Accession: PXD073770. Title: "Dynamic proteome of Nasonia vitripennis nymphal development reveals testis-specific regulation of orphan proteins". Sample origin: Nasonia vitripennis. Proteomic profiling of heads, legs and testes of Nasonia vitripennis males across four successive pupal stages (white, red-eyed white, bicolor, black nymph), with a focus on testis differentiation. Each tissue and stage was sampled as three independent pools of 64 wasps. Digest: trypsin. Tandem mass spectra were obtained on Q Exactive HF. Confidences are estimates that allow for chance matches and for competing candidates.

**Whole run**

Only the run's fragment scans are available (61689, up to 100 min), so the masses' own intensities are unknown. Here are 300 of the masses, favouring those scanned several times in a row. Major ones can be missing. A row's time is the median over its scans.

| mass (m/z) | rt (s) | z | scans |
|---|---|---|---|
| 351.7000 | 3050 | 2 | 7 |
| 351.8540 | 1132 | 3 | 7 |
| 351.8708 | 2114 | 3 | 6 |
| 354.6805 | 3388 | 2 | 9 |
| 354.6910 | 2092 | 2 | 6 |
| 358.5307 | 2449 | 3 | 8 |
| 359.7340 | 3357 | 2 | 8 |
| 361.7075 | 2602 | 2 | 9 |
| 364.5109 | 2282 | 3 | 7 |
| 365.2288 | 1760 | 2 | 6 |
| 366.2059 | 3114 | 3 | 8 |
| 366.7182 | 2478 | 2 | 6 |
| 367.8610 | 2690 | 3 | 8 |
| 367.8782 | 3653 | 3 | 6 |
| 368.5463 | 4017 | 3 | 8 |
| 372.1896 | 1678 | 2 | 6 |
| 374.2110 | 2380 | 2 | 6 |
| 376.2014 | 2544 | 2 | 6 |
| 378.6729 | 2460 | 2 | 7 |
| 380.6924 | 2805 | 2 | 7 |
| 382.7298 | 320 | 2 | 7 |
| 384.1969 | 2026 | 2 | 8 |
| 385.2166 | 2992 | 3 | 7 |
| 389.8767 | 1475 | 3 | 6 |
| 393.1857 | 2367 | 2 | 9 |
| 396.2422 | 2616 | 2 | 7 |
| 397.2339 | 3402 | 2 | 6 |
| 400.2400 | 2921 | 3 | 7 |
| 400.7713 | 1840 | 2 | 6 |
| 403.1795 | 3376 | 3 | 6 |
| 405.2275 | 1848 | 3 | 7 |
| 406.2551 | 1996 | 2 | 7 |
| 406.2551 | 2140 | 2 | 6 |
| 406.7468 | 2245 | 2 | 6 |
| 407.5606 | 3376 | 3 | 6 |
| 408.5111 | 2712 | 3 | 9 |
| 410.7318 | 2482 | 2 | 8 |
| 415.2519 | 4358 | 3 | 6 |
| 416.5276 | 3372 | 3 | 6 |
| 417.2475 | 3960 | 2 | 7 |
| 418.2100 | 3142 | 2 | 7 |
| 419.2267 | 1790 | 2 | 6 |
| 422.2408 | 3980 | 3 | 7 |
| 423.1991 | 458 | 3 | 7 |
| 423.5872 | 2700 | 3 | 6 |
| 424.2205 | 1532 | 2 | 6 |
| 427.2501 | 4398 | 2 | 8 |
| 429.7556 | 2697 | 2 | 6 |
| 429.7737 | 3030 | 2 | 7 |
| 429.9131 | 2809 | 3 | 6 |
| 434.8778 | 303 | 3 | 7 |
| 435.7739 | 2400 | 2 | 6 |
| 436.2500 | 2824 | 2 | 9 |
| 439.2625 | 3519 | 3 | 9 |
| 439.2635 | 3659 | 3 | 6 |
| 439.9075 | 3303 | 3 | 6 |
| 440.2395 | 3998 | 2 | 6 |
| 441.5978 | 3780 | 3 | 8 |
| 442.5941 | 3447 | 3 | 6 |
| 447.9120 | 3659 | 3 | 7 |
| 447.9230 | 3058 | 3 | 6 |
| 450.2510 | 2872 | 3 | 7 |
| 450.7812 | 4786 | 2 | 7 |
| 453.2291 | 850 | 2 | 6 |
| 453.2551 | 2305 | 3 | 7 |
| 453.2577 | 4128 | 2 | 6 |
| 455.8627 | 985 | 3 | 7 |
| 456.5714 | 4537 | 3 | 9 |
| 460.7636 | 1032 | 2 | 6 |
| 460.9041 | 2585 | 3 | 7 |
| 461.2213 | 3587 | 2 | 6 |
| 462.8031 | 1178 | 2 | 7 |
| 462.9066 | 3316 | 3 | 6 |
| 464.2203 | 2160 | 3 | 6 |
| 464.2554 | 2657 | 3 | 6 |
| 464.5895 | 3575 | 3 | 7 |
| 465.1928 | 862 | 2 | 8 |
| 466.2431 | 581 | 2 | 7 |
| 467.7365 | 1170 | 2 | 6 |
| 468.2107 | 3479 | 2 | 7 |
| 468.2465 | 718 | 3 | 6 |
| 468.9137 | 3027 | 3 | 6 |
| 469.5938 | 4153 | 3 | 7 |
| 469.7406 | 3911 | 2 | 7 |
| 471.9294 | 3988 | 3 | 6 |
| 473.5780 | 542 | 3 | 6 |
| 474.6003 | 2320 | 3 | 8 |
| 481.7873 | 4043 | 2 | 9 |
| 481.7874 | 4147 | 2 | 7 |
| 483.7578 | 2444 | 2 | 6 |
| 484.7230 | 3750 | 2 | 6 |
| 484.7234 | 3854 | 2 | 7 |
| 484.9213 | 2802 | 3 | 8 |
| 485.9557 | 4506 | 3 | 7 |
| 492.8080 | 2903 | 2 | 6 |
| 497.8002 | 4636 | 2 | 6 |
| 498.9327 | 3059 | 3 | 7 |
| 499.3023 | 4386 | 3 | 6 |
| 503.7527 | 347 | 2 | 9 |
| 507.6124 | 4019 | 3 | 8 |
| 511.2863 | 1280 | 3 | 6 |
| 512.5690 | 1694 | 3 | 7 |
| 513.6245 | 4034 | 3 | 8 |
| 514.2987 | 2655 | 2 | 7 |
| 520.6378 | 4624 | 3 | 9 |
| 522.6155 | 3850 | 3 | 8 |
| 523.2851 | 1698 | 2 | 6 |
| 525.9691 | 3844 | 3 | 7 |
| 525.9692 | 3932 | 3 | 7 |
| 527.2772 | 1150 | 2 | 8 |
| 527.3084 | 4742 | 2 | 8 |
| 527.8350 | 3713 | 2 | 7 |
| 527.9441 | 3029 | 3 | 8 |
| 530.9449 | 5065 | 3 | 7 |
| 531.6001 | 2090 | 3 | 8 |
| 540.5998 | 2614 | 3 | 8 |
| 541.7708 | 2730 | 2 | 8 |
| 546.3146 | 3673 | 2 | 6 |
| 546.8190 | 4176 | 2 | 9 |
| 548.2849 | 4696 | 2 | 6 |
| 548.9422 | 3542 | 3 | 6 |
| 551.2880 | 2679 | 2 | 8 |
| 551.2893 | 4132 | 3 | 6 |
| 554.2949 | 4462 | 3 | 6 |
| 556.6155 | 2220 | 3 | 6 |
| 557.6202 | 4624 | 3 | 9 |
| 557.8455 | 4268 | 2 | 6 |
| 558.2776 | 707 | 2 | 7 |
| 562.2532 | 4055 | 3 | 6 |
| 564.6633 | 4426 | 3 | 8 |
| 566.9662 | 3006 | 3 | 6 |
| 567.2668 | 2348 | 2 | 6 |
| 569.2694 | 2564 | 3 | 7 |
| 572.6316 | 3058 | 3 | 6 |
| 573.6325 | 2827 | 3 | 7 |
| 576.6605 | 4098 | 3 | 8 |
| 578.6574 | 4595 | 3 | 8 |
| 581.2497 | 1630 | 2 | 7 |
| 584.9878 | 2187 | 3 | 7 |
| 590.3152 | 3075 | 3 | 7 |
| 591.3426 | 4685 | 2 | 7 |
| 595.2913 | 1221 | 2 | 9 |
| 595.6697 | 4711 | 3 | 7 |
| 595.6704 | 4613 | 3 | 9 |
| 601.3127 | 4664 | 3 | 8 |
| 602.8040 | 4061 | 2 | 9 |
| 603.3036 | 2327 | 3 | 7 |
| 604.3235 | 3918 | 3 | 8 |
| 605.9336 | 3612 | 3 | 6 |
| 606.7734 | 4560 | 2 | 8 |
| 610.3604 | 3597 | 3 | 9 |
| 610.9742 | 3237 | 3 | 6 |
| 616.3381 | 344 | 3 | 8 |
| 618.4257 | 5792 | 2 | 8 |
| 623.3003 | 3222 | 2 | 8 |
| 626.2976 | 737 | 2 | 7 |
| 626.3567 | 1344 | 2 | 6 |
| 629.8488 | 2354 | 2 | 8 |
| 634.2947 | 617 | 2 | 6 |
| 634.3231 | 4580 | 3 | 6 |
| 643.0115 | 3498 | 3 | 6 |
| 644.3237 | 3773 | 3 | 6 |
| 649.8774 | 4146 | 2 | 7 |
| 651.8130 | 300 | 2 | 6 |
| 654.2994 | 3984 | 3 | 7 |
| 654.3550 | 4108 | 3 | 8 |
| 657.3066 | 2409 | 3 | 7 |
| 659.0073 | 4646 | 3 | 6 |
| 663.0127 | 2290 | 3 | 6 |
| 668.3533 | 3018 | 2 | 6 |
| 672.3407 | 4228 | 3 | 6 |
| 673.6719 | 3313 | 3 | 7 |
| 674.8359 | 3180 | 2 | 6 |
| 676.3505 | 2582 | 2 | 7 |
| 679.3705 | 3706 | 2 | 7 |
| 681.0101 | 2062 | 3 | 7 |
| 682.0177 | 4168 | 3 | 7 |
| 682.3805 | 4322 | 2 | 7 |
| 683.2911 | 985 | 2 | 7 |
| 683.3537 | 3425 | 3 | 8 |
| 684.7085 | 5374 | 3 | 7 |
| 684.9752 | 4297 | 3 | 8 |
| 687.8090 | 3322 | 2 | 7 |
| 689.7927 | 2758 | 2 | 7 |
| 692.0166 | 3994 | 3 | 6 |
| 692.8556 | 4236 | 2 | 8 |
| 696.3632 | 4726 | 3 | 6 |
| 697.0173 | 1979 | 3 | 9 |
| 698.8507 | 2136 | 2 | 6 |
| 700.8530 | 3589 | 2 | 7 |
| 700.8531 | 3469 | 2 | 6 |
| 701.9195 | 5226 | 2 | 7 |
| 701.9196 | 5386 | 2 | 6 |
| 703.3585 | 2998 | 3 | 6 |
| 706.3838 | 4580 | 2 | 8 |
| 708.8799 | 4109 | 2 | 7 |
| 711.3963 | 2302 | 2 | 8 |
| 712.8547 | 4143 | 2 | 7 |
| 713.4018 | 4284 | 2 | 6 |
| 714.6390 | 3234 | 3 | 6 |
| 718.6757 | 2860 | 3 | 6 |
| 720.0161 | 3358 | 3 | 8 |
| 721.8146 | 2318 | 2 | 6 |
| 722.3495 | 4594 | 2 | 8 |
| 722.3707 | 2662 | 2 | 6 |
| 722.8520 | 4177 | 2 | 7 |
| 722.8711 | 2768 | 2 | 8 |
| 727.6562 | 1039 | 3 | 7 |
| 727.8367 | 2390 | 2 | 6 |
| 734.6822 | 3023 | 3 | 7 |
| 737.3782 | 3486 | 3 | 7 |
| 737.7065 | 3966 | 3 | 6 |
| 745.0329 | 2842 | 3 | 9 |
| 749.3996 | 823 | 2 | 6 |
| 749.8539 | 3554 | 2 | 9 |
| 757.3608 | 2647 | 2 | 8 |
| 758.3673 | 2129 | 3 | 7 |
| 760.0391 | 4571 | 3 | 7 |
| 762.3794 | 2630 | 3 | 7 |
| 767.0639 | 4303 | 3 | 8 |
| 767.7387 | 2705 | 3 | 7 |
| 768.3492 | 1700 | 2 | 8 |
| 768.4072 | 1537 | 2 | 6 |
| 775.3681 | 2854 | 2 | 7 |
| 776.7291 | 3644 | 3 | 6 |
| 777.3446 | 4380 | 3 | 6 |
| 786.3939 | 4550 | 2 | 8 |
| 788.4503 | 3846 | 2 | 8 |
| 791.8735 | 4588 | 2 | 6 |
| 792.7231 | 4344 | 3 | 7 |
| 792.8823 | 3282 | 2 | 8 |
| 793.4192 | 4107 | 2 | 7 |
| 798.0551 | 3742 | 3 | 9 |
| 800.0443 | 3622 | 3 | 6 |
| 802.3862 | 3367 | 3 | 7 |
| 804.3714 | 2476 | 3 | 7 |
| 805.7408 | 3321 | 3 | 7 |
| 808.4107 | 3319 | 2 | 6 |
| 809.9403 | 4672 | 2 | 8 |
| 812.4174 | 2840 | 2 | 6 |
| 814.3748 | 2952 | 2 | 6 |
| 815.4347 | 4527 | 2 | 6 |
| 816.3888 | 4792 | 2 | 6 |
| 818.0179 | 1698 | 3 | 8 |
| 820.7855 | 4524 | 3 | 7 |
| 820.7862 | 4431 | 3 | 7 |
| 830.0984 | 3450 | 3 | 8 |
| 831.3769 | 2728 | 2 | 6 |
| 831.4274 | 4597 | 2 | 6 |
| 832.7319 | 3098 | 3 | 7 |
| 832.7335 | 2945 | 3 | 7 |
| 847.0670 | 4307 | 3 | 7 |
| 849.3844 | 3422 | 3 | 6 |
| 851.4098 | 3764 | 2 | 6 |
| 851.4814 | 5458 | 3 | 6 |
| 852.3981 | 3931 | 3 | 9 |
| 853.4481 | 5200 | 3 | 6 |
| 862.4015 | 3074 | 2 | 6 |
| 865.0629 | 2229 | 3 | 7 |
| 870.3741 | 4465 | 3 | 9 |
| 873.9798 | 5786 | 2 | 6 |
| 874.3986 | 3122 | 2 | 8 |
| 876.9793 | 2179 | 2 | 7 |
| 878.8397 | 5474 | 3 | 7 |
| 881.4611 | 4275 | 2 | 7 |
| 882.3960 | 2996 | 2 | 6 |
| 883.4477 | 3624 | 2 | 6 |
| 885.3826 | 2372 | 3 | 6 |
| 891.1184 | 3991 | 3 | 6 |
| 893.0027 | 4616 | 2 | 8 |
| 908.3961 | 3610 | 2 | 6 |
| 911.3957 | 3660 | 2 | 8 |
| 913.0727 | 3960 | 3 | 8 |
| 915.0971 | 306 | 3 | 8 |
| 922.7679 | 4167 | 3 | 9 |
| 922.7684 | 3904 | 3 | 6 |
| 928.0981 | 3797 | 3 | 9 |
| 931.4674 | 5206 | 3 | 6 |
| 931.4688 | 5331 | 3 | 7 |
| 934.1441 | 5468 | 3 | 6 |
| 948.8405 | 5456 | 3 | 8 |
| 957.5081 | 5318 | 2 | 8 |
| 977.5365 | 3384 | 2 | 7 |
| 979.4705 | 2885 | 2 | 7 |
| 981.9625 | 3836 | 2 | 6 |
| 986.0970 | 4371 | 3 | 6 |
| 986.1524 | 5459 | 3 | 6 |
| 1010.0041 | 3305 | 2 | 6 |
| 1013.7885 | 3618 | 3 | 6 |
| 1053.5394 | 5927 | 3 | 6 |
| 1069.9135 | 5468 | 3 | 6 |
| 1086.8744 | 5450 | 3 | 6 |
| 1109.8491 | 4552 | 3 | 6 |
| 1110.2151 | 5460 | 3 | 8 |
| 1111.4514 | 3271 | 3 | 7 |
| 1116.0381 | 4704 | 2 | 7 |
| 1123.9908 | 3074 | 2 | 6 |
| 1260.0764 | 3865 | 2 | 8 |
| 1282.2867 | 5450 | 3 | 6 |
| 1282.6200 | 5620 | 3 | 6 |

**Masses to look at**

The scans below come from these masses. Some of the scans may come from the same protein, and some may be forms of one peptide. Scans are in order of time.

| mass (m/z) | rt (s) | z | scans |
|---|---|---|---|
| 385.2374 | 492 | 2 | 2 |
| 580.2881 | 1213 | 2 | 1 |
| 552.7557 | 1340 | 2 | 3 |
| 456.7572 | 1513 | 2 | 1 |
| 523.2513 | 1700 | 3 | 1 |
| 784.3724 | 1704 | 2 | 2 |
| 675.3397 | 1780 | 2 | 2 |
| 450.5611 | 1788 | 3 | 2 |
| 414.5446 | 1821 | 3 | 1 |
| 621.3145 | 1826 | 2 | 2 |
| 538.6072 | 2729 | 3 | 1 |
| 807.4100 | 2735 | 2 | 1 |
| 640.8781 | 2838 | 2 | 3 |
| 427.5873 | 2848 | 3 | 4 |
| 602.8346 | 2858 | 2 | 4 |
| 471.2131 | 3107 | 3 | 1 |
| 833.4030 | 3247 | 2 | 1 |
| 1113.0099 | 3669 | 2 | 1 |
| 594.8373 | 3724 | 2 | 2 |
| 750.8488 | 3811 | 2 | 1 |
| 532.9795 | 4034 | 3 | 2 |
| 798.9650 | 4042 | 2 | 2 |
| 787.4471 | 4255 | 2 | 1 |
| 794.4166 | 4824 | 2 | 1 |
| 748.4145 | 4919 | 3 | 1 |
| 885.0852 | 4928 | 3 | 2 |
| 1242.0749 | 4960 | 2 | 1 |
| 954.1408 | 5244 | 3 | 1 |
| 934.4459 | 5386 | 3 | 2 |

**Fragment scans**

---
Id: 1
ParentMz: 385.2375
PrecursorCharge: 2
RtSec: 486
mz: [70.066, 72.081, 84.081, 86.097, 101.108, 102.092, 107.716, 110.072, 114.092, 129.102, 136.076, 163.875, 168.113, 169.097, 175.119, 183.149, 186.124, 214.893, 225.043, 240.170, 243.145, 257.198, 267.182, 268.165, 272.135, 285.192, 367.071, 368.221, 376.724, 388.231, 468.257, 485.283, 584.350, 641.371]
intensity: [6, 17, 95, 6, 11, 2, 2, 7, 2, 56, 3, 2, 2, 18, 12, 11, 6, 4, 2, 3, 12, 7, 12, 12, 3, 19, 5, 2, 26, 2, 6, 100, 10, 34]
Candidates:
* KGVPVNR, 0.99
Source protein: Serine protease K12H4.7 (A0A7M7QNF4)
Peak identities: 175.119 y1 | 388.231 y3 | 485.283 y4 | 243.145 y4²⁺ | 584.350 y5 | 641.371 y6 | 186.124 b2 | 285.192 b3 | 272.135 y2-NH3 | 468.257 y4-NH3 | 168.113 b2-H2O | 169.097 b2-NH3 | 267.182 b3-H2O | 268.165 b3-NH3 | 101.108 a1 | 257.198 a3 | 376.724 prec-NH3²⁺ | 70.066 Imm-P | 72.081 Imm-V | 84.081 Imm-K-NH3

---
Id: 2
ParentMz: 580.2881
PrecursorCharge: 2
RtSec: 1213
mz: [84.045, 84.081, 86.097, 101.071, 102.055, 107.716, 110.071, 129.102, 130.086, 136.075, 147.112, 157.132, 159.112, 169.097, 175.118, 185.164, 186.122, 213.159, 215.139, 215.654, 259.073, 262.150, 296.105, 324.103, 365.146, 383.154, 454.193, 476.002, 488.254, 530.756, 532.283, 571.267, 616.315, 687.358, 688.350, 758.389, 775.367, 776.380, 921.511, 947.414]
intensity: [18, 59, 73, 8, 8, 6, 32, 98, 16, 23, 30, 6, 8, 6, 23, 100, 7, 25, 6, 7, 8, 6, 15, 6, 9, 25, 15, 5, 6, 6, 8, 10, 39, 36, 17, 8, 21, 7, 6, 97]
Candidates:
* VIGDNENGVSR, 0.99
Source protein: CCR4-NOT transcription complex subunit 10 (A0A7M7G4R6)
Peak identities: 175.118 y1 | 262.150 y2 | 532.283 y5 | 775.367 y7 | 947.414 y9 | 530.756 y10²⁺ | 213.159 b2 | 185.164 a2 | 84.045 Imm-E-H2O | 86.097 Imm-L/I | 102.055 Imm-E

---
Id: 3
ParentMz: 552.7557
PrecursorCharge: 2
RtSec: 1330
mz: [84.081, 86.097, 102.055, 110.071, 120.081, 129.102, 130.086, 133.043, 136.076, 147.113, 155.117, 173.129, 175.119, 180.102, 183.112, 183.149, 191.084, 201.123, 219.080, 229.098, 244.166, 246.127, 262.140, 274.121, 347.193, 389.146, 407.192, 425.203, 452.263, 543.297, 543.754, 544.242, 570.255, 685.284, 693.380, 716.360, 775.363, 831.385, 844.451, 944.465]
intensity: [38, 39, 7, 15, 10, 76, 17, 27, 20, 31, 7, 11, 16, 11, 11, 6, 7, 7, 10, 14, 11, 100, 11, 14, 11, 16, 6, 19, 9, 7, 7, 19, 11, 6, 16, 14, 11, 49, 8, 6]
Candidates:
* C(cam)LDYKYDK, 0.99
Source protein: Serine protease K12H4.7 (A0A7M7QNF4)
Peak identities: 147.113 y1 | 262.140 y2 | 425.203 y3 | 716.360 y5 | 831.385 y6 | 944.465 y7 | 274.121 b2 | 389.146 b3 | 129.102 y1-H2O | 130.086 y1-NH3 | 407.192 y3-H2O | 133.043 a1 | 246.127 a2 | 543.754 prec-H2O²⁺ | 544.242 prec-NH3²⁺ | 570.255 internal DYKY | 84.081 Imm-K-NH3 | 86.097 Imm-L/I | 136.076 Imm-Y

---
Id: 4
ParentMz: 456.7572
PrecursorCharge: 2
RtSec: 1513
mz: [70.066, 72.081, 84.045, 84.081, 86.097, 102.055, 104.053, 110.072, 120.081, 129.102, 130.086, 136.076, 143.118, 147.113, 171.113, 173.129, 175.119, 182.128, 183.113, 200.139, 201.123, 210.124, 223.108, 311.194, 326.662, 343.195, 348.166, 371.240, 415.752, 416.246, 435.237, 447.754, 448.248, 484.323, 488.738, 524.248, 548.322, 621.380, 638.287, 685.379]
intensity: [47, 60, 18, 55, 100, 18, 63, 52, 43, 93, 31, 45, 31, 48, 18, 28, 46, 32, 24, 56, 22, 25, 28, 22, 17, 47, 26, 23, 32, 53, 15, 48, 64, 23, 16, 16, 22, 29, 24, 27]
Candidates:
* QVHIM(ox)LR, 0.99
Source protein: Serine protease K12H4.7 (A0A7M7QNF4)
Peak identities: 175.119 y1 | 435.237 y3 | 548.322 y4 | 685.379 y5 | 343.195 y5²⁺ | 371.240 y3-CH4SO | 484.323 y4-CH4SO | 621.380 y5-CH4SO | 311.194 y5-CH4SO²⁺ | 210.124 b2-H2O | 348.166 b3-NH3 | 200.139 a2 | 447.754 prec-H2O²⁺ | 448.248 prec-NH3²⁺ | 72.081 Imm-V | 84.045 Imm-Q-NH3 | 86.097 Imm-L/I | 104.053 Imm-M | 110.072 Imm-H

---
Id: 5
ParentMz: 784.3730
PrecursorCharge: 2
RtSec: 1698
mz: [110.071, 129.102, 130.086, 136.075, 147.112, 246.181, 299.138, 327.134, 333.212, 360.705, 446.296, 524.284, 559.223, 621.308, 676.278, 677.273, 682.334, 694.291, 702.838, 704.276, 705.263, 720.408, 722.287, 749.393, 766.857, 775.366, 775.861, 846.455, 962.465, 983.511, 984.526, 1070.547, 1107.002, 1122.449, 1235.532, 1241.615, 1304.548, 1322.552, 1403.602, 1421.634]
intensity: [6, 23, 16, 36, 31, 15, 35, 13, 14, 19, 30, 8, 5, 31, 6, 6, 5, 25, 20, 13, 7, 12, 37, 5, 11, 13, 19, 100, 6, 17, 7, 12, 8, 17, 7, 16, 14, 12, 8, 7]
Candidates:
* YYGNSHPTSDLSVK, 0.99
Source protein: Serine protease K12H4.7 (A0A7M7QNF4)
Peak identities: 147.112 y1 | 246.181 y2 | 333.212 y3 | 446.296 y4 | 749.393 y7 | 846.455 y8 | 983.511 y9 | 1070.547 y10 | 1241.615 y12 | 621.308 y12²⁺ | 702.838 y13²⁺ | 327.134 b2 | 722.287 b6 | 1122.449 b10 | 1235.532 b11 | 1322.552 b12 | 1421.634 b13 | 129.102 y1-H2O | 130.086 y1-NH3 | 704.276 b6-H2O | 705.263 b6-NH3 | 1304.548 b12-H2O | 1403.602 b13-H2O | 299.138 a2 | 694.291 a6 | 775.366 prec-H2O²⁺ | 775.861 prec-NH3²⁺ | 110.071 Imm-H | 136.075 Imm-Y

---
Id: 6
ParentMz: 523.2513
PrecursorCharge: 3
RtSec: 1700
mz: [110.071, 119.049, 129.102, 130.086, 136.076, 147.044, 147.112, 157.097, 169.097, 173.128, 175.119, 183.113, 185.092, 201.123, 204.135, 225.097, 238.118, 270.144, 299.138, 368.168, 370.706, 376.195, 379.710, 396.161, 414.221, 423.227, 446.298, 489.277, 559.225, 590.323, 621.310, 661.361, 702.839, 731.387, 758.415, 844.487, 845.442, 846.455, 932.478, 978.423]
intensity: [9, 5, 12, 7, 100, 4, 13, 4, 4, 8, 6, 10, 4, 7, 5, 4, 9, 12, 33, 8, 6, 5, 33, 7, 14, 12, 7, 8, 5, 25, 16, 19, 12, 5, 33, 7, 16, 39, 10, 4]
Same neutral mass as scan 5, at another charge and at about the same time. Shared peaks include that scan's y1, y4, y8, y12²⁺ and y13²⁺.
Candidates:
* YYGNSHPTSDLSVK, 0.90
Source protein: Serine protease K12H4.7 (A0A7M7QNF4)
Peak identities: 147.112 y1 | 446.298 y4 | 846.455 y8 | 621.310 y12²⁺ | 702.839 y13²⁺ | 129.102 y1-H2O | 130.086 y1-NH3 | 731.387 y7-H2O | 299.138 a2 | 225.097 internal SH | 396.161 internal GNSH | 110.071 Imm-H | 136.076 Imm-Y
Probable second peptide in the scan: LSSPATLNSR, charge 2, m/z 523.28; its peaks: 175.119 y1 | 201.123 b2 | 376.195 y3 | 489.277 y4 | 590.323 y5 | 661.361 y6 | 758.415 y7 | 845.442 y8 | 932.478 y9

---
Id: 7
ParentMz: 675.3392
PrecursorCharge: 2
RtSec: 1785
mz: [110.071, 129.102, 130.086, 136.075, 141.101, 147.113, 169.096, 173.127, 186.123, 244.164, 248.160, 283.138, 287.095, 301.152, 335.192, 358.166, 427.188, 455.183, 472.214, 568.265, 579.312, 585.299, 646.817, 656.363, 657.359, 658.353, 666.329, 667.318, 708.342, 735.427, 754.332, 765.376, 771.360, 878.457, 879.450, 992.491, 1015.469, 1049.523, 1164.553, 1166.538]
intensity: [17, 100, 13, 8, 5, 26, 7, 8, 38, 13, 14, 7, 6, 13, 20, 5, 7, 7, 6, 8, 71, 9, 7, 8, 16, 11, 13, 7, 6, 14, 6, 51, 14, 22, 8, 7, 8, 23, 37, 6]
Candidates:
* GKDGNLGEPFSTK, 0.99
Source protein: Serine protease K12H4.7 (A0A7M7QNF4)
Peak identities: 147.113 y1 | 248.160 y2 | 335.192 y3 | 579.312 y5 | 708.342 y6 | 765.376 y7 | 878.457 y8 | 992.491 y9 | 1049.523 y10 | 1164.553 y11 | 646.817 y12²⁺ | 186.123 b2 | 301.152 b3 | 358.166 b4 | 472.214 b5 | 585.299 b6 | 771.360 b8 | 1015.469 b10 | 129.102 y1-H2O | 130.086 y1-NH3 | 169.096 b2-NH3 | 283.138 b3-H2O | 455.183 b5-NH3 | 568.265 b6-NH3 | 754.332 b8-NH3 | 666.329 prec-H2O²⁺

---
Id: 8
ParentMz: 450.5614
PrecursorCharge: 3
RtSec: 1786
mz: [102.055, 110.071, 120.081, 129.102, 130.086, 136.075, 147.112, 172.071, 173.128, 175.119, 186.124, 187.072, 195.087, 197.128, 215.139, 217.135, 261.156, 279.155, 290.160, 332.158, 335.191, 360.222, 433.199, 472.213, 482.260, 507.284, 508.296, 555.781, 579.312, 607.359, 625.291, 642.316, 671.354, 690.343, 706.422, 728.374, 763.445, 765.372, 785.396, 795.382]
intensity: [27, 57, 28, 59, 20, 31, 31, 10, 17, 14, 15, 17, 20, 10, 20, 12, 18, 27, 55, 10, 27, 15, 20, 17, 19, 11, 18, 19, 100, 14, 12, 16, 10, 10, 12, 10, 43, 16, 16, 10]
Same neutral mass as scan 7, at another charge and at about the same time. Shared peaks include that scan's b2, b5, y1, y3, y5 and y7.
Candidates:
* GKDGNLGEPFSTK, 0.99
Source protein: Serine protease K12H4.7 (A0A7M7QNF4)
Peak identities: 147.112 y1 | 335.191 y3 | 482.260 y4 | 579.312 y5 | 290.160 y5²⁺ | 765.372 y7 | 186.124 b2 | 472.213 b5 | 642.316 b7 | 129.102 y1-H2O | 130.086 y1-NH3 | 690.343 y6-H2O | 625.291 b7-NH3 | 172.071 internal GN | 187.072 internal GE | 332.158 internal PFS | 102.055 Imm-E | 120.081 Imm-F

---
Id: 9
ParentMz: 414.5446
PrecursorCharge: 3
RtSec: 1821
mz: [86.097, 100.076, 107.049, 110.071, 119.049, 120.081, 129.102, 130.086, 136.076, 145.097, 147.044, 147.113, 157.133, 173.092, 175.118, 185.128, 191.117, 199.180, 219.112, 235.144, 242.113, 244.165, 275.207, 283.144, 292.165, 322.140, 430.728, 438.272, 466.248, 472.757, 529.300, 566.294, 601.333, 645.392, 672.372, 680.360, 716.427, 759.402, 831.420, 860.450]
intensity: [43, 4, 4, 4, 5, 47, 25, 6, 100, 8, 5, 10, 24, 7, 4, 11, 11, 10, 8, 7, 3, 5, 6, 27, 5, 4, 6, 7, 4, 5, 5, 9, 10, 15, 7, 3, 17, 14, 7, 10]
Candidates:
* YFATSAYYKK, 0.99
Source protein: Serine protease K12H4.7 (A0A7M7QNF4)
Peak identities: 147.113 y1 | 275.207 y2 | 438.272 y3 | 601.333 y4 | 672.372 y5 | 759.402 y6 | 860.450 y7 | 430.728 y7²⁺ | 466.248 y8²⁺ | 129.102 y1-H2O | 130.086 y1-NH3 | 283.144 a2 | 145.097 internal AT-CO | 173.092 internal AT | 191.117 internal FA-CO | 219.112 internal FA | 292.165 internal YK | 322.140 internal SAY | 120.081 Imm-F | 136.076 Imm-Y

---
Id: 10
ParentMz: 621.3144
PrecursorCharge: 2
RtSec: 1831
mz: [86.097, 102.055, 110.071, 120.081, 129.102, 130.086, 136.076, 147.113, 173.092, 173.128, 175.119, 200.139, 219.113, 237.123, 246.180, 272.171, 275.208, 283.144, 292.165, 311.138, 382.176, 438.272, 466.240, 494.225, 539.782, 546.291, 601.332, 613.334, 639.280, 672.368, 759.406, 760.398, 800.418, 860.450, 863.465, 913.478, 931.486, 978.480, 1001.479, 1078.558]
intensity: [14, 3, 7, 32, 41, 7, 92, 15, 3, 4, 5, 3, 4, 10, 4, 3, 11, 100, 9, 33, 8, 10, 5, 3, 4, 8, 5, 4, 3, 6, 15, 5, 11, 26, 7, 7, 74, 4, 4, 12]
Same neutral mass as scan 9, at another charge and at about the same time. Recurring here: that scan's y1, y2, y3, y4, y5, y6, y7 and y8²⁺.
Candidates:
* YFATSAYYKK, 0.99
Source protein: Serine protease K12H4.7 (A0A7M7QNF4)
Peak identities: 147.113 y1 | 275.208 y2 | 438.272 y3 | 601.332 y4 | 672.368 y5 | 759.406 y6 | 860.450 y7 | 931.486 y8 | 466.240 y8²⁺ | 1078.558 y9 | 539.782 y9²⁺ | 311.138 b2 | 382.176 b3 | 129.102 y1-H2O | 130.086 y1-NH3 | 913.478 y8-H2O | 283.144 a2 | 173.092 internal AT | 219.113 internal FA | 292.165 internal YK | 120.081 Imm-F | 136.076 Imm-Y

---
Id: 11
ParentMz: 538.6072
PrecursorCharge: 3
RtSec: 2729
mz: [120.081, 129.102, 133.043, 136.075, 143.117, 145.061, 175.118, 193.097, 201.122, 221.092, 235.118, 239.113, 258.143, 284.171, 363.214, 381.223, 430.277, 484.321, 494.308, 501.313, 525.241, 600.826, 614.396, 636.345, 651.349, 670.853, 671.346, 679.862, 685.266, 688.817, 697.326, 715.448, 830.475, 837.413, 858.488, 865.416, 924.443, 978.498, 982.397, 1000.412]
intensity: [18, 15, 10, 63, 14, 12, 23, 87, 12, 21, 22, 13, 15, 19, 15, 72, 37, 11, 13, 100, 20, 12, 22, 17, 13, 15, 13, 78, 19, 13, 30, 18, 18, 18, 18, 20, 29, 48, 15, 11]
Candidates:
* THSQAC(cam)VDTIAAAIR, 0.99
Source protein: Serine protease K12H4.7 (A0A7M7QNF4)
Peak identities: 175.118 y1 | 430.277 y4 | 501.313 y5 | 614.396 y6 | 715.448 y7 | 830.475 y8 | 239.113 b2 | 525.241 b5 | 685.266 b6 | 1000.412 b9 | 982.397 b9-H2O | 133.043 Imm-C(cam)
Probable second peptide in the scan: SGISADQVNHLLPHK, charge 3, m/z 539.29; its peaks: 145.061 b2 | 258.143 b3 | 284.171 y2 | 381.223 y3 | 494.308 y4 | 858.488 y7

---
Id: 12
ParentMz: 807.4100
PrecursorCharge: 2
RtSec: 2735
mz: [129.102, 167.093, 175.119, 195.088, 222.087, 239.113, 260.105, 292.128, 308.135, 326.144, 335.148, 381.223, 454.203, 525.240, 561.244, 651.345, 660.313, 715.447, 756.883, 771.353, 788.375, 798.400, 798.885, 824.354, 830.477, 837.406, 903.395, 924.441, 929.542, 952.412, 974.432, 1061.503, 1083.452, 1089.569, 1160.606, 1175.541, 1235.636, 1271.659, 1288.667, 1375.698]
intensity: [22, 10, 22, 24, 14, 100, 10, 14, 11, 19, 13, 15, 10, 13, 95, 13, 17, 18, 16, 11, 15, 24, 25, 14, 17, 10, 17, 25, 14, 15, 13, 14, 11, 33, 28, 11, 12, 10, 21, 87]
The same neutral mass as scan 11, at another charge and at about the same time. Shared peaks include scan 11's b2, b5, y1, y7 and y8.
Candidates:
* THSQAC(cam)VDTIAAAIR, 0.99
Source protein: Serine protease K12H4.7 (A0A7M7QNF4)
Peak identities: 175.119 y1 | 715.447 y7 | 830.477 y8 | 929.542 y9 | 1089.569 y10 | 1160.606 y11 | 1288.667 y12 | 1375.698 y13 | 756.883 y14²⁺ | 239.113 b2 | 326.144 b3 | 454.203 b4 | 525.240 b5 | 308.135 b3-H2O | 798.400 prec-H2O²⁺ | 798.885 prec-NH3²⁺ | 260.105 internal C(cam)V
Probable second peptide in the scan: GYAFNHSADFETVR, charge 2, m/z 807.37; its peaks: 292.128 b3 | 651.345 y5 | 837.406 y7 | 924.441 y8 | 1061.503 y9 | 1175.541 y10

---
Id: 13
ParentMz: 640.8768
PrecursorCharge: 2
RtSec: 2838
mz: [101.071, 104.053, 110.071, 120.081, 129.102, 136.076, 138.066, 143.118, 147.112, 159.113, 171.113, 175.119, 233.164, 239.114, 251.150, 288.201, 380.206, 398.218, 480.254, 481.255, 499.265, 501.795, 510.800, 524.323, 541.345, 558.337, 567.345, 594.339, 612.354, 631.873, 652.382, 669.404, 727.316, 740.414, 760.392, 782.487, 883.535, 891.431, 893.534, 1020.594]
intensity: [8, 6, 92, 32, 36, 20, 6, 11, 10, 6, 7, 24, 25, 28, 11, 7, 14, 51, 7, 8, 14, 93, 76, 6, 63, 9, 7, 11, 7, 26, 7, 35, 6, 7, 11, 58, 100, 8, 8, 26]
Candidates:
* FLHTLQPGVIR, 0.99
Source protein: Serine protease K12H4.7 (A0A7M7QNF4)
Peak identities: 175.119 y1 | 288.201 y2 | 541.345 y5 | 669.404 y6 | 782.487 y7 | 883.535 y8 | 1020.594 y9 | 510.800 y9²⁺ | 567.345 y10²⁺ | 398.218 b3 | 499.265 b4 | 612.354 b5 | 740.414 b6 | 524.323 y5-NH3 | 652.382 y6-NH3 | 501.795 y9-H2O²⁺ | 558.337 y10-H2O²⁺ | 380.206 b3-H2O | 481.255 b4-H2O | 594.339 b5-H2O | 233.164 a2 | 631.873 prec-H2O²⁺ | 239.114 internal HT | 251.150 internal LH | 480.254 internal HTLQ | 101.071 Imm-Q | 110.071 Imm-H | 120.081 Imm-F

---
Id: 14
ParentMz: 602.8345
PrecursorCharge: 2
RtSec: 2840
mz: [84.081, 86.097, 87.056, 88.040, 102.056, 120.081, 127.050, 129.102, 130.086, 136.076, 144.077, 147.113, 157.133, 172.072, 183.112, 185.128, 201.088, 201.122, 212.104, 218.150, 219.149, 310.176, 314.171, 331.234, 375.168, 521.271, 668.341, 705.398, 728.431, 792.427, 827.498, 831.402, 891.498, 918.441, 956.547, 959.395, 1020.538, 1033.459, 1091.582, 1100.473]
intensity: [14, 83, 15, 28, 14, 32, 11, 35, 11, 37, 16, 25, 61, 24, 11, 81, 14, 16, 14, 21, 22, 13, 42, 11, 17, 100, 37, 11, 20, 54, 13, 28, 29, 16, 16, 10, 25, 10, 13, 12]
Candidates:
* LAEVSNM(ox)LLAK, 0.99
Source protein: Serine protease K12H4.7 (A0A7M7QNF4)
Peak identities: 147.113 y1 | 218.150 y2 | 331.234 y3 | 705.398 y6 | 792.427 y7 | 891.498 y8 | 1020.538 y9 | 1091.582 y10 | 185.128 b2 | 314.171 b3 | 129.102 y1-H2O | 130.086 y1-NH3 | 201.122 y2-NH3 | 728.431 y7-CH4SO | 827.498 y8-CH4SO | 956.547 y9-CH4SO | 157.133 a2 | 201.088 internal AE | 375.168 internal NM(ox)L | 84.081 Imm-K-NH3 | 86.097 Imm-L/I | 87.056 Imm-N | 102.056 Imm-E

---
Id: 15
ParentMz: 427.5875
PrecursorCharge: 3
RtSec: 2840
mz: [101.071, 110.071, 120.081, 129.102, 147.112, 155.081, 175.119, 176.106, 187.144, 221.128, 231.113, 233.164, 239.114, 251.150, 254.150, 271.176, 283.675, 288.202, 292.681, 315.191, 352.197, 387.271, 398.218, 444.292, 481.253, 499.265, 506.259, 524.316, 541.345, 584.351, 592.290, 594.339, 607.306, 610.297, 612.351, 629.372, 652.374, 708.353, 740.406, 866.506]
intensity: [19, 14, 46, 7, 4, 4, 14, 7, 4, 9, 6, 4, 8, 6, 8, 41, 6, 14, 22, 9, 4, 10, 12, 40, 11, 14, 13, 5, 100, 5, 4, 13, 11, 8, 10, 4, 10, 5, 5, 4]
Same neutral mass as scan 13, in a different charge state and at about the same time. Recurring here: that scan's b3, b4, b5, b6, y1, y2 and y5.
Candidates:
* FLHTLQPGVIR, 0.99
Source protein: Serine protease K12H4.7 (A0A7M7QNF4)
Peak identities: 175.119 y1 | 288.202 y2 | 387.271 y3 | 444.292 y4 | 541.345 y5 | 271.176 y5²⁺ | 398.218 b3 | 499.265 b4 | 612.351 b5 | 740.406 b6 | 524.316 y5-NH3 | 652.374 y6-NH3 | 866.506 y8-NH3 | 481.253 b4-H2O | 594.339 b5-H2O | 233.164 a2 | 584.351 a5 | 155.081 internal PG | 239.114 internal HT | 251.150 internal LH | 254.150 internal PGV | 352.197 internal LHT | 101.071 Imm-Q | 110.071 Imm-H | 120.081 Imm-F

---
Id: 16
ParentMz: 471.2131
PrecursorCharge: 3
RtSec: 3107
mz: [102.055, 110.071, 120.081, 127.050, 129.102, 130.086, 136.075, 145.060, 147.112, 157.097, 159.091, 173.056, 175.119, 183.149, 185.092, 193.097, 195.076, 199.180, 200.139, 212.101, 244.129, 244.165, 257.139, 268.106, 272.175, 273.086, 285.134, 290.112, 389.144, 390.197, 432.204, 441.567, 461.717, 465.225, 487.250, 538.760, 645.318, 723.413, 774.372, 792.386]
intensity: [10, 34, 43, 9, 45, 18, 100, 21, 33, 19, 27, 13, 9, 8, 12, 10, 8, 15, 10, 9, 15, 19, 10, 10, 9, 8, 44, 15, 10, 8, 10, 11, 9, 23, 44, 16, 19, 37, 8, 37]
Candidates:
* DGYFHFGTPNEK, 0.99
Source protein: 26S proteasome non-ATPase regulatory subunit 8 (100115451, A0A7M7H8U9)
Peak identities: 147.112 y1 | 390.197 y3 | 487.250 y4 | 244.129 y4²⁺ | 645.318 y6 | 792.386 y7 | 465.225 y8²⁺ | 538.760 y9²⁺ | 173.056 b2 | 129.102 y1-H2O | 130.086 y1-NH3 | 774.372 y7-H2O | 145.060 a2 | 212.101 internal PN | 257.139 internal FH-CO | 285.134 internal FH | 432.204 internal FHF | 102.055 Imm-E | 110.071 Imm-H | 120.081 Imm-F | 136.075 Imm-Y

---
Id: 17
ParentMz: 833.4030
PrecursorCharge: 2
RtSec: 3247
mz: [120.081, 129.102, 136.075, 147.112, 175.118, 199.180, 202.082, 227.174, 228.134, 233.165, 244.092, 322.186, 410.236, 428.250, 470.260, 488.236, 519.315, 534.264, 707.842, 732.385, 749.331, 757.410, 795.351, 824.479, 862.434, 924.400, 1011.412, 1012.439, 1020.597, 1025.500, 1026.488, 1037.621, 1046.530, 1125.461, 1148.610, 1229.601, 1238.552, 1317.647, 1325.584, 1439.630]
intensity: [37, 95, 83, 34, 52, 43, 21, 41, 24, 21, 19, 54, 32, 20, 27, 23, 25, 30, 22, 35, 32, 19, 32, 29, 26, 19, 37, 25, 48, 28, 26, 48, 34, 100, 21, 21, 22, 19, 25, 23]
Candidates:
* ILNSINSETC(cam)PDFR, 0.99
Source protein: CCR4-NOT transcription complex subunit 10 (A0A7M7G4R6)
Peak identities: 175.118 y1 | 322.186 y2 | 534.264 y4 | 795.351 y6 | 924.400 y7 | 1011.412 y8 | 1125.461 y9 | 1238.552 y10 | 1325.584 y11 | 1439.630 y12 | 227.174 b2 | 428.250 b4 | 1229.601 b11 | 410.236 b4-H2O | 199.180 a2 | 202.082 internal NS | 228.134 internal LN | 120.081 Imm-F

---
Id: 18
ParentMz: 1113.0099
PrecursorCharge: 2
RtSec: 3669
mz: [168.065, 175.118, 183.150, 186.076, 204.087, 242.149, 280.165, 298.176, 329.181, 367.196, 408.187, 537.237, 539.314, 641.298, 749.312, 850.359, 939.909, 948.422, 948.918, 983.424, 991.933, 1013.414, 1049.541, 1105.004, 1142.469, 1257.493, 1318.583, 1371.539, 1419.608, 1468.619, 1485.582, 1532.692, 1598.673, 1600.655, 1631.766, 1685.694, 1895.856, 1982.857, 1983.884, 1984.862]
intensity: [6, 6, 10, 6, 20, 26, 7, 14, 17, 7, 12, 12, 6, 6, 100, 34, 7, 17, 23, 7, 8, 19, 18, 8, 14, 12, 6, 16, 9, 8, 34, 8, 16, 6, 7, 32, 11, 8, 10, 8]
Candidates: none found
Several fragments fit a peptide of similar m/z: LQSPISLNNDEYTPDEC(cam)TK, charge 2, m/z 1112.51; its peaks: 242.149 b2 | 329.181 b3 | 537.237 y4 | 749.312 y6 | 850.359 y7 | 1142.469 y9 | 1257.493 y10 | 1371.539 y11 | 1485.582 y12 | 1598.673 y13 | 1685.694 y14 | 1982.857 y17

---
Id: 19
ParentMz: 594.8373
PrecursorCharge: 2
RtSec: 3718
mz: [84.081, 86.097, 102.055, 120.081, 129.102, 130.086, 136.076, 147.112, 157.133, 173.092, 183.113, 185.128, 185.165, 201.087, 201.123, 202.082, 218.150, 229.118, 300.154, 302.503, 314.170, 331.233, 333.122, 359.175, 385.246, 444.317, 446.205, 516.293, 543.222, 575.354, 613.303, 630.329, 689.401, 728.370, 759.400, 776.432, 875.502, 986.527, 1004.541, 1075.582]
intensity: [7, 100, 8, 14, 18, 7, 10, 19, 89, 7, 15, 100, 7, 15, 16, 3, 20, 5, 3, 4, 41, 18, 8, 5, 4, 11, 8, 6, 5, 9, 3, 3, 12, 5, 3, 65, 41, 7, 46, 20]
Relative to scan 14, the neutral mass is about 15.99 Da lighter. Shared peaks include that scan's b2, b3, y1, y2 and y3. Shifted by that mass: scan 14's y6 to 689.401, y7 to 776.432, y8 to 875.502, y9 to 1004.541, y10 to 1075.582.
Candidates:
* LAEVSNMLLAK, 0.99
Source protein: Serine protease K12H4.7 (A0A7M7QNF4)
Peak identities: 147.112 y1 | 218.150 y2 | 331.233 y3 | 444.317 y4 | 575.354 y5 | 689.401 y6 | 776.432 y7 | 875.502 y8 | 1004.541 y9 | 1075.582 y10 | 185.128 b2 | 314.170 b3 | 129.102 y1-H2O | 130.086 y1-NH3 | 201.123 y2-NH3 | 759.400 y7-NH3 | 986.527 y9-H2O | 157.133 a2 | 173.092 internal AE-CO | 201.087 internal AE | 202.082 internal SN | 229.118 internal EV | 300.154 internal AEV | 333.122 internal SNM | 359.175 internal NML | 446.205 internal SNML | 84.081 Imm-K-NH3 | 86.097 Imm-L/I | 102.055 Imm-E

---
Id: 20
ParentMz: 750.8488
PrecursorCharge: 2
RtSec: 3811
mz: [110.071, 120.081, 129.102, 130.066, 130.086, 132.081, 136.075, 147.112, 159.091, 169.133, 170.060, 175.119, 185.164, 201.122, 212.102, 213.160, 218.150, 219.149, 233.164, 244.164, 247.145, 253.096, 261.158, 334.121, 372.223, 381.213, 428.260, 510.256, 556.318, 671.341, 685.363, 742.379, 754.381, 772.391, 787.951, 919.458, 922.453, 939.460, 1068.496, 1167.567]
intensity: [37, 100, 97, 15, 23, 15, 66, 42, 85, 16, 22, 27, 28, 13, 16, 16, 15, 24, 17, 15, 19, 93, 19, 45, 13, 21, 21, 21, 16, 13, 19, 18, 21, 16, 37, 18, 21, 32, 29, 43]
Candidates:
* WM(ox)VEGQMIEYAK, 0.99
Source protein: Serine protease K12H4.7 (A0A7M7QNF4)
Peak identities: 147.112 y1 | 218.150 y2 | 381.213 y3 | 510.256 y4 | 754.381 y6 | 939.460 y8 | 1068.496 y9 | 1167.567 y10 | 334.121 b2 | 129.102 y1-H2O | 130.086 y1-NH3 | 201.122 y2-NH3 | 136.075 Imm-Y | 159.091 Imm-W

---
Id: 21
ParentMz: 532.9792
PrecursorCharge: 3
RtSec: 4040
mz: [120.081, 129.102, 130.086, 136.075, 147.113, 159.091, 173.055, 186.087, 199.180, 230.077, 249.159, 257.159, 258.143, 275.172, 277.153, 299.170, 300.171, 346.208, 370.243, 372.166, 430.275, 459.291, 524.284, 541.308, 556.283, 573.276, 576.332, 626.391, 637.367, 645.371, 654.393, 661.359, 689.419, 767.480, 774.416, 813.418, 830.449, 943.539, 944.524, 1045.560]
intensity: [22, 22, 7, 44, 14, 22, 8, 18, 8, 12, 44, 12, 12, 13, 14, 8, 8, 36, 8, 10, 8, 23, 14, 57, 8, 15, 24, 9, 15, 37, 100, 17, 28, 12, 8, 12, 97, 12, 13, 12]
Candidates:
* KQVGQLIGQWLAQK, 0.99
Source protein: Serine protease K12H4.7 (A0A7M7QNF4)
Peak identities: 147.113 y1 | 275.172 y2 | 346.208 y3 | 459.291 y4 | 645.371 y5 | 830.449 y7 | 943.539 y8 | 257.159 b2 | 541.308 b5 | 654.393 b6 | 767.480 b7 | 129.102 y1-H2O | 130.086 y1-NH3 | 258.143 y2-NH3 | 813.418 y7-NH3 | 120.081 b2-H2O²⁺ | 524.284 b5-NH3 | 637.367 b6-NH3 | 186.087 internal GQ | 299.170 internal GQL | 300.171 internal WL | 372.166 internal GQW | 159.091 Imm-W

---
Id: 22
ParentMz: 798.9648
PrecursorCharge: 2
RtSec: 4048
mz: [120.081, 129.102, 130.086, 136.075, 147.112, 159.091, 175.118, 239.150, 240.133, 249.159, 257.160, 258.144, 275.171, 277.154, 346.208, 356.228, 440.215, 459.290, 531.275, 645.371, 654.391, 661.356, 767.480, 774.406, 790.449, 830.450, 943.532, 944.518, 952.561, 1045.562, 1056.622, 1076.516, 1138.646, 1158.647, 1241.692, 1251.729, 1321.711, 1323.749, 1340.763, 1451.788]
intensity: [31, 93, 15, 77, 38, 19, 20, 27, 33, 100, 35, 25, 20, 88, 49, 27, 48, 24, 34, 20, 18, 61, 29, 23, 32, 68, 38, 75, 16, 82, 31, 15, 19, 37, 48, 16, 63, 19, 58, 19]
Same neutral mass as scan 21, at another charge and at about the same time. Shared peaks include that scan's b7, y1, y2, y3, y4, y5, y7 and y8.
Candidates:
* KQVGQLIGQWLAQK, 0.99
Source protein: Serine protease K12H4.7 (A0A7M7QNF4)
Peak identities: 147.112 y1 | 275.171 y2 | 346.208 y3 | 459.290 y4 | 645.371 y5 | 830.450 y7 | 943.532 y8 | 1056.622 y9 | 1241.692 y11 | 1340.763 y12 | 257.160 b2 | 356.228 b3 | 654.391 b6 | 767.480 b7 | 952.561 b9 | 1138.646 b10 | 1251.729 b11 | 129.102 y1-H2O | 130.086 y1-NH3 | 258.144 y2-NH3 | 1323.749 y12-NH3 | 1451.788 y13-NH3 | 239.150 b2-H2O | 240.133 b2-NH3 | 790.449 prec-NH3²⁺ | 159.091 Imm-W

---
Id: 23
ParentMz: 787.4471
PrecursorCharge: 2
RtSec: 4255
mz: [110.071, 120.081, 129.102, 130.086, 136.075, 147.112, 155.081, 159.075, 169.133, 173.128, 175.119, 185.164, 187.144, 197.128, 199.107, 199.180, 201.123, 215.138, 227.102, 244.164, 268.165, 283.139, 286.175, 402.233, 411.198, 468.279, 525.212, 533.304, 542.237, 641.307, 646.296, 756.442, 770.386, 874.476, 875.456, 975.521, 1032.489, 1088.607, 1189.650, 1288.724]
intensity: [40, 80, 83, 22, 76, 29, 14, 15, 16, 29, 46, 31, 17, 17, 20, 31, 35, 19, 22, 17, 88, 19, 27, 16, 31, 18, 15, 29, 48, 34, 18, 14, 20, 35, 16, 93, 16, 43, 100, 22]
Candidates:
* ATLVTITNNIGSITR, 0.99
Source protein: pantothenate kinase (A0A7M7G6I4)
Peak identities: 175.119 y1 | 533.304 y5 | 874.476 y8 | 975.521 y9 | 1088.607 y10 | 1189.650 y11 | 1288.724 y12 | 286.175 b3 | 155.081 b2-H2O | 268.165 b3-H2O | 468.279 b5-H2O

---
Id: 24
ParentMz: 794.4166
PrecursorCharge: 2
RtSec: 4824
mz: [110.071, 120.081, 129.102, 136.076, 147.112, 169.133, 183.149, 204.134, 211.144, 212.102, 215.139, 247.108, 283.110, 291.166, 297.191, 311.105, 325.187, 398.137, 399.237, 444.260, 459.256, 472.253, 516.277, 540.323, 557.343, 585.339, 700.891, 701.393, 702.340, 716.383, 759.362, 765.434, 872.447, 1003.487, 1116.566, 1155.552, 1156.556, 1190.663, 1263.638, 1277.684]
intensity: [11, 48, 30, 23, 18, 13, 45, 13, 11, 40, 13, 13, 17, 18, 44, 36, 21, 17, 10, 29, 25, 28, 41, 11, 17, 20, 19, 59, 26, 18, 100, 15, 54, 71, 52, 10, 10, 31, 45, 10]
Candidates:
* GGPIFLMIGGEGPASGK, 0.99
Source protein: Serine protease K12H4.7 (A0A7M7QNF4)
Peak identities: 147.112 y1 | 204.134 y2 | 291.166 y3 | 459.256 y5 | 516.277 y6 | 702.340 y8 | 759.362 y9 | 872.447 y10 | 1003.487 y11 | 1116.566 y12 | 1263.638 y13 | 212.102 b3 | 325.187 b4 | 472.253 b5 | 585.339 b6 | 716.383 b7 | 129.102 y1-H2O | 297.191 a4 | 444.260 a5 | 557.343 a6 | 183.149 internal PI-CO | 211.144 internal PI | 120.081 Imm-F

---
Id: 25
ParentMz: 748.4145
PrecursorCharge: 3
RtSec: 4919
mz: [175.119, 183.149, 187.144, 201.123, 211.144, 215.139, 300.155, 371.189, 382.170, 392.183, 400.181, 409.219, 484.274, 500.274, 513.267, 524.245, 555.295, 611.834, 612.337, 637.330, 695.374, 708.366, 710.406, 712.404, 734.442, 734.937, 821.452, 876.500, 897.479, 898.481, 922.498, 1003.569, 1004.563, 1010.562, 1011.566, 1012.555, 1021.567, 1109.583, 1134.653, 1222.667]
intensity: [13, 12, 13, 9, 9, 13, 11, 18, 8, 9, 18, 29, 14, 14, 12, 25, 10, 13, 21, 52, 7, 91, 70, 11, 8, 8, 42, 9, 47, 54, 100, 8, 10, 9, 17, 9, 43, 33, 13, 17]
Candidates:
* KIEEPIPSSQLVTLAIDYAR, 0.99
Source protein: 26S proteasome non-ATPase regulatory subunit 8 (100115451, A0A7M7H8U9)
Peak identities: 175.119 y1 | 409.219 y3 | 524.245 y4 | 637.330 y5 | 708.366 y6 | 821.452 y7 | 922.498 y8 | 1021.567 y9 | 1134.653 y10 | 500.274 b4 | 710.406 b6 | 1109.583 b10 | 555.295 b10²⁺ | 1222.667 b11 | 611.834 b11²⁺ | 183.149 internal PI-CO | 187.144 internal TL-CO | 201.123 internal VT | 211.144 internal PI | 215.139 internal TL | 300.155 internal AID | 392.183 internal IDY | 400.181 internal PSSQ | 513.267 internal PSSQL | 612.337 internal PSSQLV

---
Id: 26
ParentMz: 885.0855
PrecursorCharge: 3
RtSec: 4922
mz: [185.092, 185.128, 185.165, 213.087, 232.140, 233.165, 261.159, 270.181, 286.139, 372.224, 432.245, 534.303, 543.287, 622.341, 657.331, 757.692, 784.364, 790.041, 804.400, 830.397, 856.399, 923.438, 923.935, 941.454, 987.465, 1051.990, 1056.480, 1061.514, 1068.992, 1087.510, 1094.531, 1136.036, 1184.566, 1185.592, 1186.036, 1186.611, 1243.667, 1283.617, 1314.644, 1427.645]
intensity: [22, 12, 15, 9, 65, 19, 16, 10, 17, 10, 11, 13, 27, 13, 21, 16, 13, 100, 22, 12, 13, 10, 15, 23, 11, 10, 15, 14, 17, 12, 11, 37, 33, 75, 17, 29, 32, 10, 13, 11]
Candidates:
* AVDPPAEQWFTQNLDHFNPVDGR, 0.99
Source protein: Serine protease K12H4.7 (A0A7M7QNF4)
Peak identities: 232.140 y2 | 543.287 y5 | 657.331 y6 | 804.400 y7 | 941.454 y8 | 1056.480 y9 | 1283.617 y11 | 830.397 y14²⁺ | 923.438 y15²⁺ | 987.465 y16²⁺ | 1051.990 y17²⁺ | 1087.510 y18²⁺ | 1136.036 y19²⁺ | 1184.566 y20²⁺ | 790.041 y20³⁺ | 286.139 b3 | 923.935 y15²⁺ iso1

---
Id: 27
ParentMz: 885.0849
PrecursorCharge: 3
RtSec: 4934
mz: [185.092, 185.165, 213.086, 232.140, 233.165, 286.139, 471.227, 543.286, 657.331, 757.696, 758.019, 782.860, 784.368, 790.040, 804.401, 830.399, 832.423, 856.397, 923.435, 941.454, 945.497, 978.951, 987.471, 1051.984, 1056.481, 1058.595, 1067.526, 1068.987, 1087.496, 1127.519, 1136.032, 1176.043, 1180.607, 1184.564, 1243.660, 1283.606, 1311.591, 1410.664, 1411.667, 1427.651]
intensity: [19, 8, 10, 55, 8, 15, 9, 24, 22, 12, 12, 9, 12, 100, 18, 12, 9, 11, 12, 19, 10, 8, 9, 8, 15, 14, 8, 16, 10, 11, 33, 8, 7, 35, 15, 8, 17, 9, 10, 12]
The same precursor as scan 26 and at about the same time. Recurring here: that scan's y14²⁺, y15²⁺, y16²⁺, y17²⁺, y18²⁺, y19²⁺, y20²⁺ and y20³⁺.
Candidates:
* AVDPPAEQWFTQNLDHFNPVDGR, 0.99
Source protein: Serine protease K12H4.7 (A0A7M7QNF4)
Peak identities: 232.140 y2 | 543.286 y5 | 657.331 y6 | 804.401 y7 | 941.454 y8 | 471.227 y8²⁺ | 1056.481 y9 | 1283.606 y11 | 1411.667 y12 | 830.399 y14²⁺ | 923.435 y15²⁺ | 987.471 y16²⁺ | 1051.984 y17²⁺ | 1087.496 y18²⁺ | 1136.032 y19²⁺ | 1184.564 y20²⁺ | 790.040 y20³⁺ | 286.139 b3 | 978.951 y16-NH3²⁺ | 1127.519 y19-NH3²⁺ | 1176.043 y20-NH3²⁺ | 185.092 internal DP-CO | 213.086 internal DP

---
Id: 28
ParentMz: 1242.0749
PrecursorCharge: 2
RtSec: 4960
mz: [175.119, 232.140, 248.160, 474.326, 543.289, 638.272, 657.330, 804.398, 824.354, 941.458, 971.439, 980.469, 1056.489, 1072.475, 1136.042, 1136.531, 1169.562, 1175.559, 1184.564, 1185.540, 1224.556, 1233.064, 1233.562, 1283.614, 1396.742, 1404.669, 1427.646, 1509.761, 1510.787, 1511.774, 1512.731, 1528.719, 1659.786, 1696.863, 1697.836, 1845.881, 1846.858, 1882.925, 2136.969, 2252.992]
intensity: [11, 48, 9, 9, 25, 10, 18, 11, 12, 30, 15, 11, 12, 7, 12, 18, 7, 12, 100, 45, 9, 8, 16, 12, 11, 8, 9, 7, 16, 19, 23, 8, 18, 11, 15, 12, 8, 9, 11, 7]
Against scan 27, the neutral mass is about 170.10 Da lighter. Shared peaks include scan 27's y5, y6, y7, y8, y9, y11, y19²⁺ and y20²⁺.
Candidates:
* DPPAEQWFTQNLDHFNPVDGR, 0.99
Source protein: Serine protease K12H4.7 (A0A7M7QNF4)
Peak identities: 175.119 y1 | 232.140 y2 | 543.289 y5 | 657.330 y6 | 804.398 y7 | 941.458 y8 | 1056.489 y9 | 1169.562 y10 | 1283.614 y11 | 1512.731 y13 | 1659.786 y14 | 1845.881 y15 | 1136.042 y19²⁺ | 1184.564 y20²⁺ | 638.272 b6 | 824.354 b7 | 971.439 b8 | 1072.475 b9 | 1427.646 b12 | 2136.969 b18 | 1175.559 y20-H2O²⁺ | 1233.064 prec-H2O²⁺ | 1233.562 prec-NH3²⁺

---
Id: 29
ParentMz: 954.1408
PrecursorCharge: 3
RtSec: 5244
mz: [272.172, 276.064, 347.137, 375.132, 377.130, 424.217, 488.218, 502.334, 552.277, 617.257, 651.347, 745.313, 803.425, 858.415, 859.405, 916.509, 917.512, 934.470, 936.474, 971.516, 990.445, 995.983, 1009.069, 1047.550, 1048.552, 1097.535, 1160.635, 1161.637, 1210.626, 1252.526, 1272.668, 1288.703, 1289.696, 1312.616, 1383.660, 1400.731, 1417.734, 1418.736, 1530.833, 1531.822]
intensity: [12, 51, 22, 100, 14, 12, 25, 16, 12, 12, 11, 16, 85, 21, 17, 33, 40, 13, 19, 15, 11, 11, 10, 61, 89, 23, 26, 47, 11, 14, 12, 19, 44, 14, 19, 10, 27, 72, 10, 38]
Candidates:
* TSQKDIANLYETLADNFADVVQYNK, 0.90
Source protein: Serine protease K12H4.7 (A0A7M7QNF4)
Peak identities: 424.217 y3 | 552.277 y4 | 651.347 y5 | 936.474 y8 | 1312.616 y11 | 1383.660 y12 | 971.516 b9
Probable second peptide in the scan: C(cam)DVIEQIMIGEDTILR, charge 2, m/z 952.98; its peaks: 276.064 b2 | 375.132 b3 | 488.218 b4 | 502.334 y4 | 617.257 b5 | 745.313 b6 | 803.425 y7 | 916.509 y8 | 1047.550 y9 | 1160.635 y10 | 1417.734 y12

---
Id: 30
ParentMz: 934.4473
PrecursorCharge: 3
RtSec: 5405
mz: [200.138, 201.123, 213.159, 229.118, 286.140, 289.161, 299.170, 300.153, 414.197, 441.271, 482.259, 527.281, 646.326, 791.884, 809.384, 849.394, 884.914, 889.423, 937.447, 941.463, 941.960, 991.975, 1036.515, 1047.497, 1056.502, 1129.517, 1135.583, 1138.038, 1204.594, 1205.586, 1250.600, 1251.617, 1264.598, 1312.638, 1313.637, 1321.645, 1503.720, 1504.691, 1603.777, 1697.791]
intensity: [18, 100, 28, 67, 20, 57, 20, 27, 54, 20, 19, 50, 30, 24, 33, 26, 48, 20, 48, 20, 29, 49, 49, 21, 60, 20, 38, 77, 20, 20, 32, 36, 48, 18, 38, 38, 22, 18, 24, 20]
Candidates:
* DIANLYETLADNFADVVQYNKDNR, 0.99
Source protein: Serine protease K12H4.7 (A0A7M7QNF4)
Peak identities: 289.161 y2 | 646.326 y5 | 809.384 y6 | 937.447 y7 | 1036.515 y8 | 1135.583 y9 | 1250.600 y10 | 1321.645 y11 | 791.884 y13²⁺ | 1697.791 y14 | 849.394 y14²⁺ | 884.914 y15²⁺ | 941.463 y16²⁺ | 991.975 y17²⁺ | 1056.502 y18²⁺ | 1138.038 y19²⁺ | 229.118 b2 | 300.153 b3 | 414.197 b4 | 527.281 b5 | 1047.497 y18-H2O²⁺ | 1129.517 y19-NH3²⁺ | 201.123 a2 | 286.140 internal ADV | 299.170 internal IAN | 941.960 y16²⁺ iso1

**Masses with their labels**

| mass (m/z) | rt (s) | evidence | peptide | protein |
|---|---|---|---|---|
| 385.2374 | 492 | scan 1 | KGVPVNR | Serine protease K12H4.7 (A0A7M7QNF4) |
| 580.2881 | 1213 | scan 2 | VIGDNENGVSR | CCR4-NOT transcription complex subunit 10 (A0A7M7G4R6) |
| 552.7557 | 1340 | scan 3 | C(cam)LDYKYDK | Serine protease K12H4.7 (A0A7M7QNF4) |
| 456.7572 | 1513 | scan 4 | QVHIM(ox)LR | Serine protease K12H4.7 (A0A7M7QNF4) |
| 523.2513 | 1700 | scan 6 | YYGNSHPTSDLSVK | Serine protease K12H4.7 (A0A7M7QNF4) |
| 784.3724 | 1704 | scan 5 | YYGNSHPTSDLSVK | Serine protease K12H4.7 (A0A7M7QNF4) |
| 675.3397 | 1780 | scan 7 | GKDGNLGEPFSTK | Serine protease K12H4.7 (A0A7M7QNF4) |
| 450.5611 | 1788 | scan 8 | GKDGNLGEPFSTK | Serine protease K12H4.7 (A0A7M7QNF4) |
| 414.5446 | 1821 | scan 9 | YFATSAYYKK | Serine protease K12H4.7 (A0A7M7QNF4) |
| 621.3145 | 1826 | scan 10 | YFATSAYYKK | Serine protease K12H4.7 (A0A7M7QNF4) |
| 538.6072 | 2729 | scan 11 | THSQAC(cam)VDTIAAAIR | Serine protease K12H4.7 (A0A7M7QNF4) |
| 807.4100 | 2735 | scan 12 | THSQAC(cam)VDTIAAAIR | Serine protease K12H4.7 (A0A7M7QNF4) |
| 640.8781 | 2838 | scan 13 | FLHTLQPGVIR | Serine protease K12H4.7 (A0A7M7QNF4) |
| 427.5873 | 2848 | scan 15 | FLHTLQPGVIR | Serine protease K12H4.7 (A0A7M7QNF4) |
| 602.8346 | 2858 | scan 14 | LAEVSNM(ox)LLAK | Serine protease K12H4.7 (A0A7M7QNF4) |
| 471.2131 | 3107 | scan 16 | DGYFHFGTPNEK | 26S proteasome non-ATPase regulatory subunit 8 (A0A7M7H8U9) |
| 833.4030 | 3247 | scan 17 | ILNSINSETC(cam)PDFR | CCR4-NOT transcription complex subunit 10 (A0A7M7G4R6) |
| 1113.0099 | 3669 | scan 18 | unknown | - |
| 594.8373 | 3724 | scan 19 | LAEVSNMLLAK | Serine protease K12H4.7 (A0A7M7QNF4) |
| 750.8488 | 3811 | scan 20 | WM(ox)VEGQMIEYAK | Serine protease K12H4.7 (A0A7M7QNF4) |
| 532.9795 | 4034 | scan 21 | KQVGQLIGQWLAQK | Serine protease K12H4.7 (A0A7M7QNF4) |
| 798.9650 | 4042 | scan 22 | KQVGQLIGQWLAQK | Serine protease K12H4.7 (A0A7M7QNF4) |
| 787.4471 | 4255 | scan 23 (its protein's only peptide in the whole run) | ATLVTITNNIGSITR | pantothenate kinase (A0A7M7G6I4) (rests on one peptide) |
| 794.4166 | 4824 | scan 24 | GGPIFLMIGGEGPASGK | Serine protease K12H4.7 (A0A7M7QNF4) |
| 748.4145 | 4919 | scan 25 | KIEEPIPSSQLVTLAIDYAR | 26S proteasome non-ATPase regulatory subunit 8 (A0A7M7H8U9) |
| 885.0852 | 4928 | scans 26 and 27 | AVDPPAEQWFTQNLDHFNPVDGR | Serine protease K12H4.7 (A0A7M7QNF4) |
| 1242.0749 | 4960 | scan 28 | DPPAEQWFTQNLDHFNPVDGR | Serine protease K12H4.7 (A0A7M7QNF4) |
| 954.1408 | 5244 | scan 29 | TSQKDIANLYETLADNFADVVQYNK | Serine protease K12H4.7 (A0A7M7QNF4) |
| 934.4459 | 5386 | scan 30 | DIANLYETLADNFADVVQYNKDNR | Serine protease K12H4.7 (A0A7M7QNF4) |

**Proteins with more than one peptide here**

- Scans 1, 3, 4, 5, 6, 7, 8, 9, 10, 11, 12, 13, 14, 15, 19, 20, 21, 22, 24, 26, 27, 28, 29 and 30: 16 peptides of Serine protease K12H4.7 (A0A7M7QNF4). These scans cover residues 28-63, 69-107, 120-133, 218-239, 262-289, 308-325, 330-337, 400-410 and 480-493 of its 493 residues.
- Scans 2 and 17: 2 peptides of CCR4-NOT transcription complex subunit 10 (A0A7M7G4R6). These scans cover residues 295-308 and 453-463 of its 765 residues.
- Scans 16 and 25: 2 peptides of 26S proteasome non-ATPase regulatory subunit 8 (100115451, A0A7M7H8U9). These scans cover residues 228-259 of its 265 residues.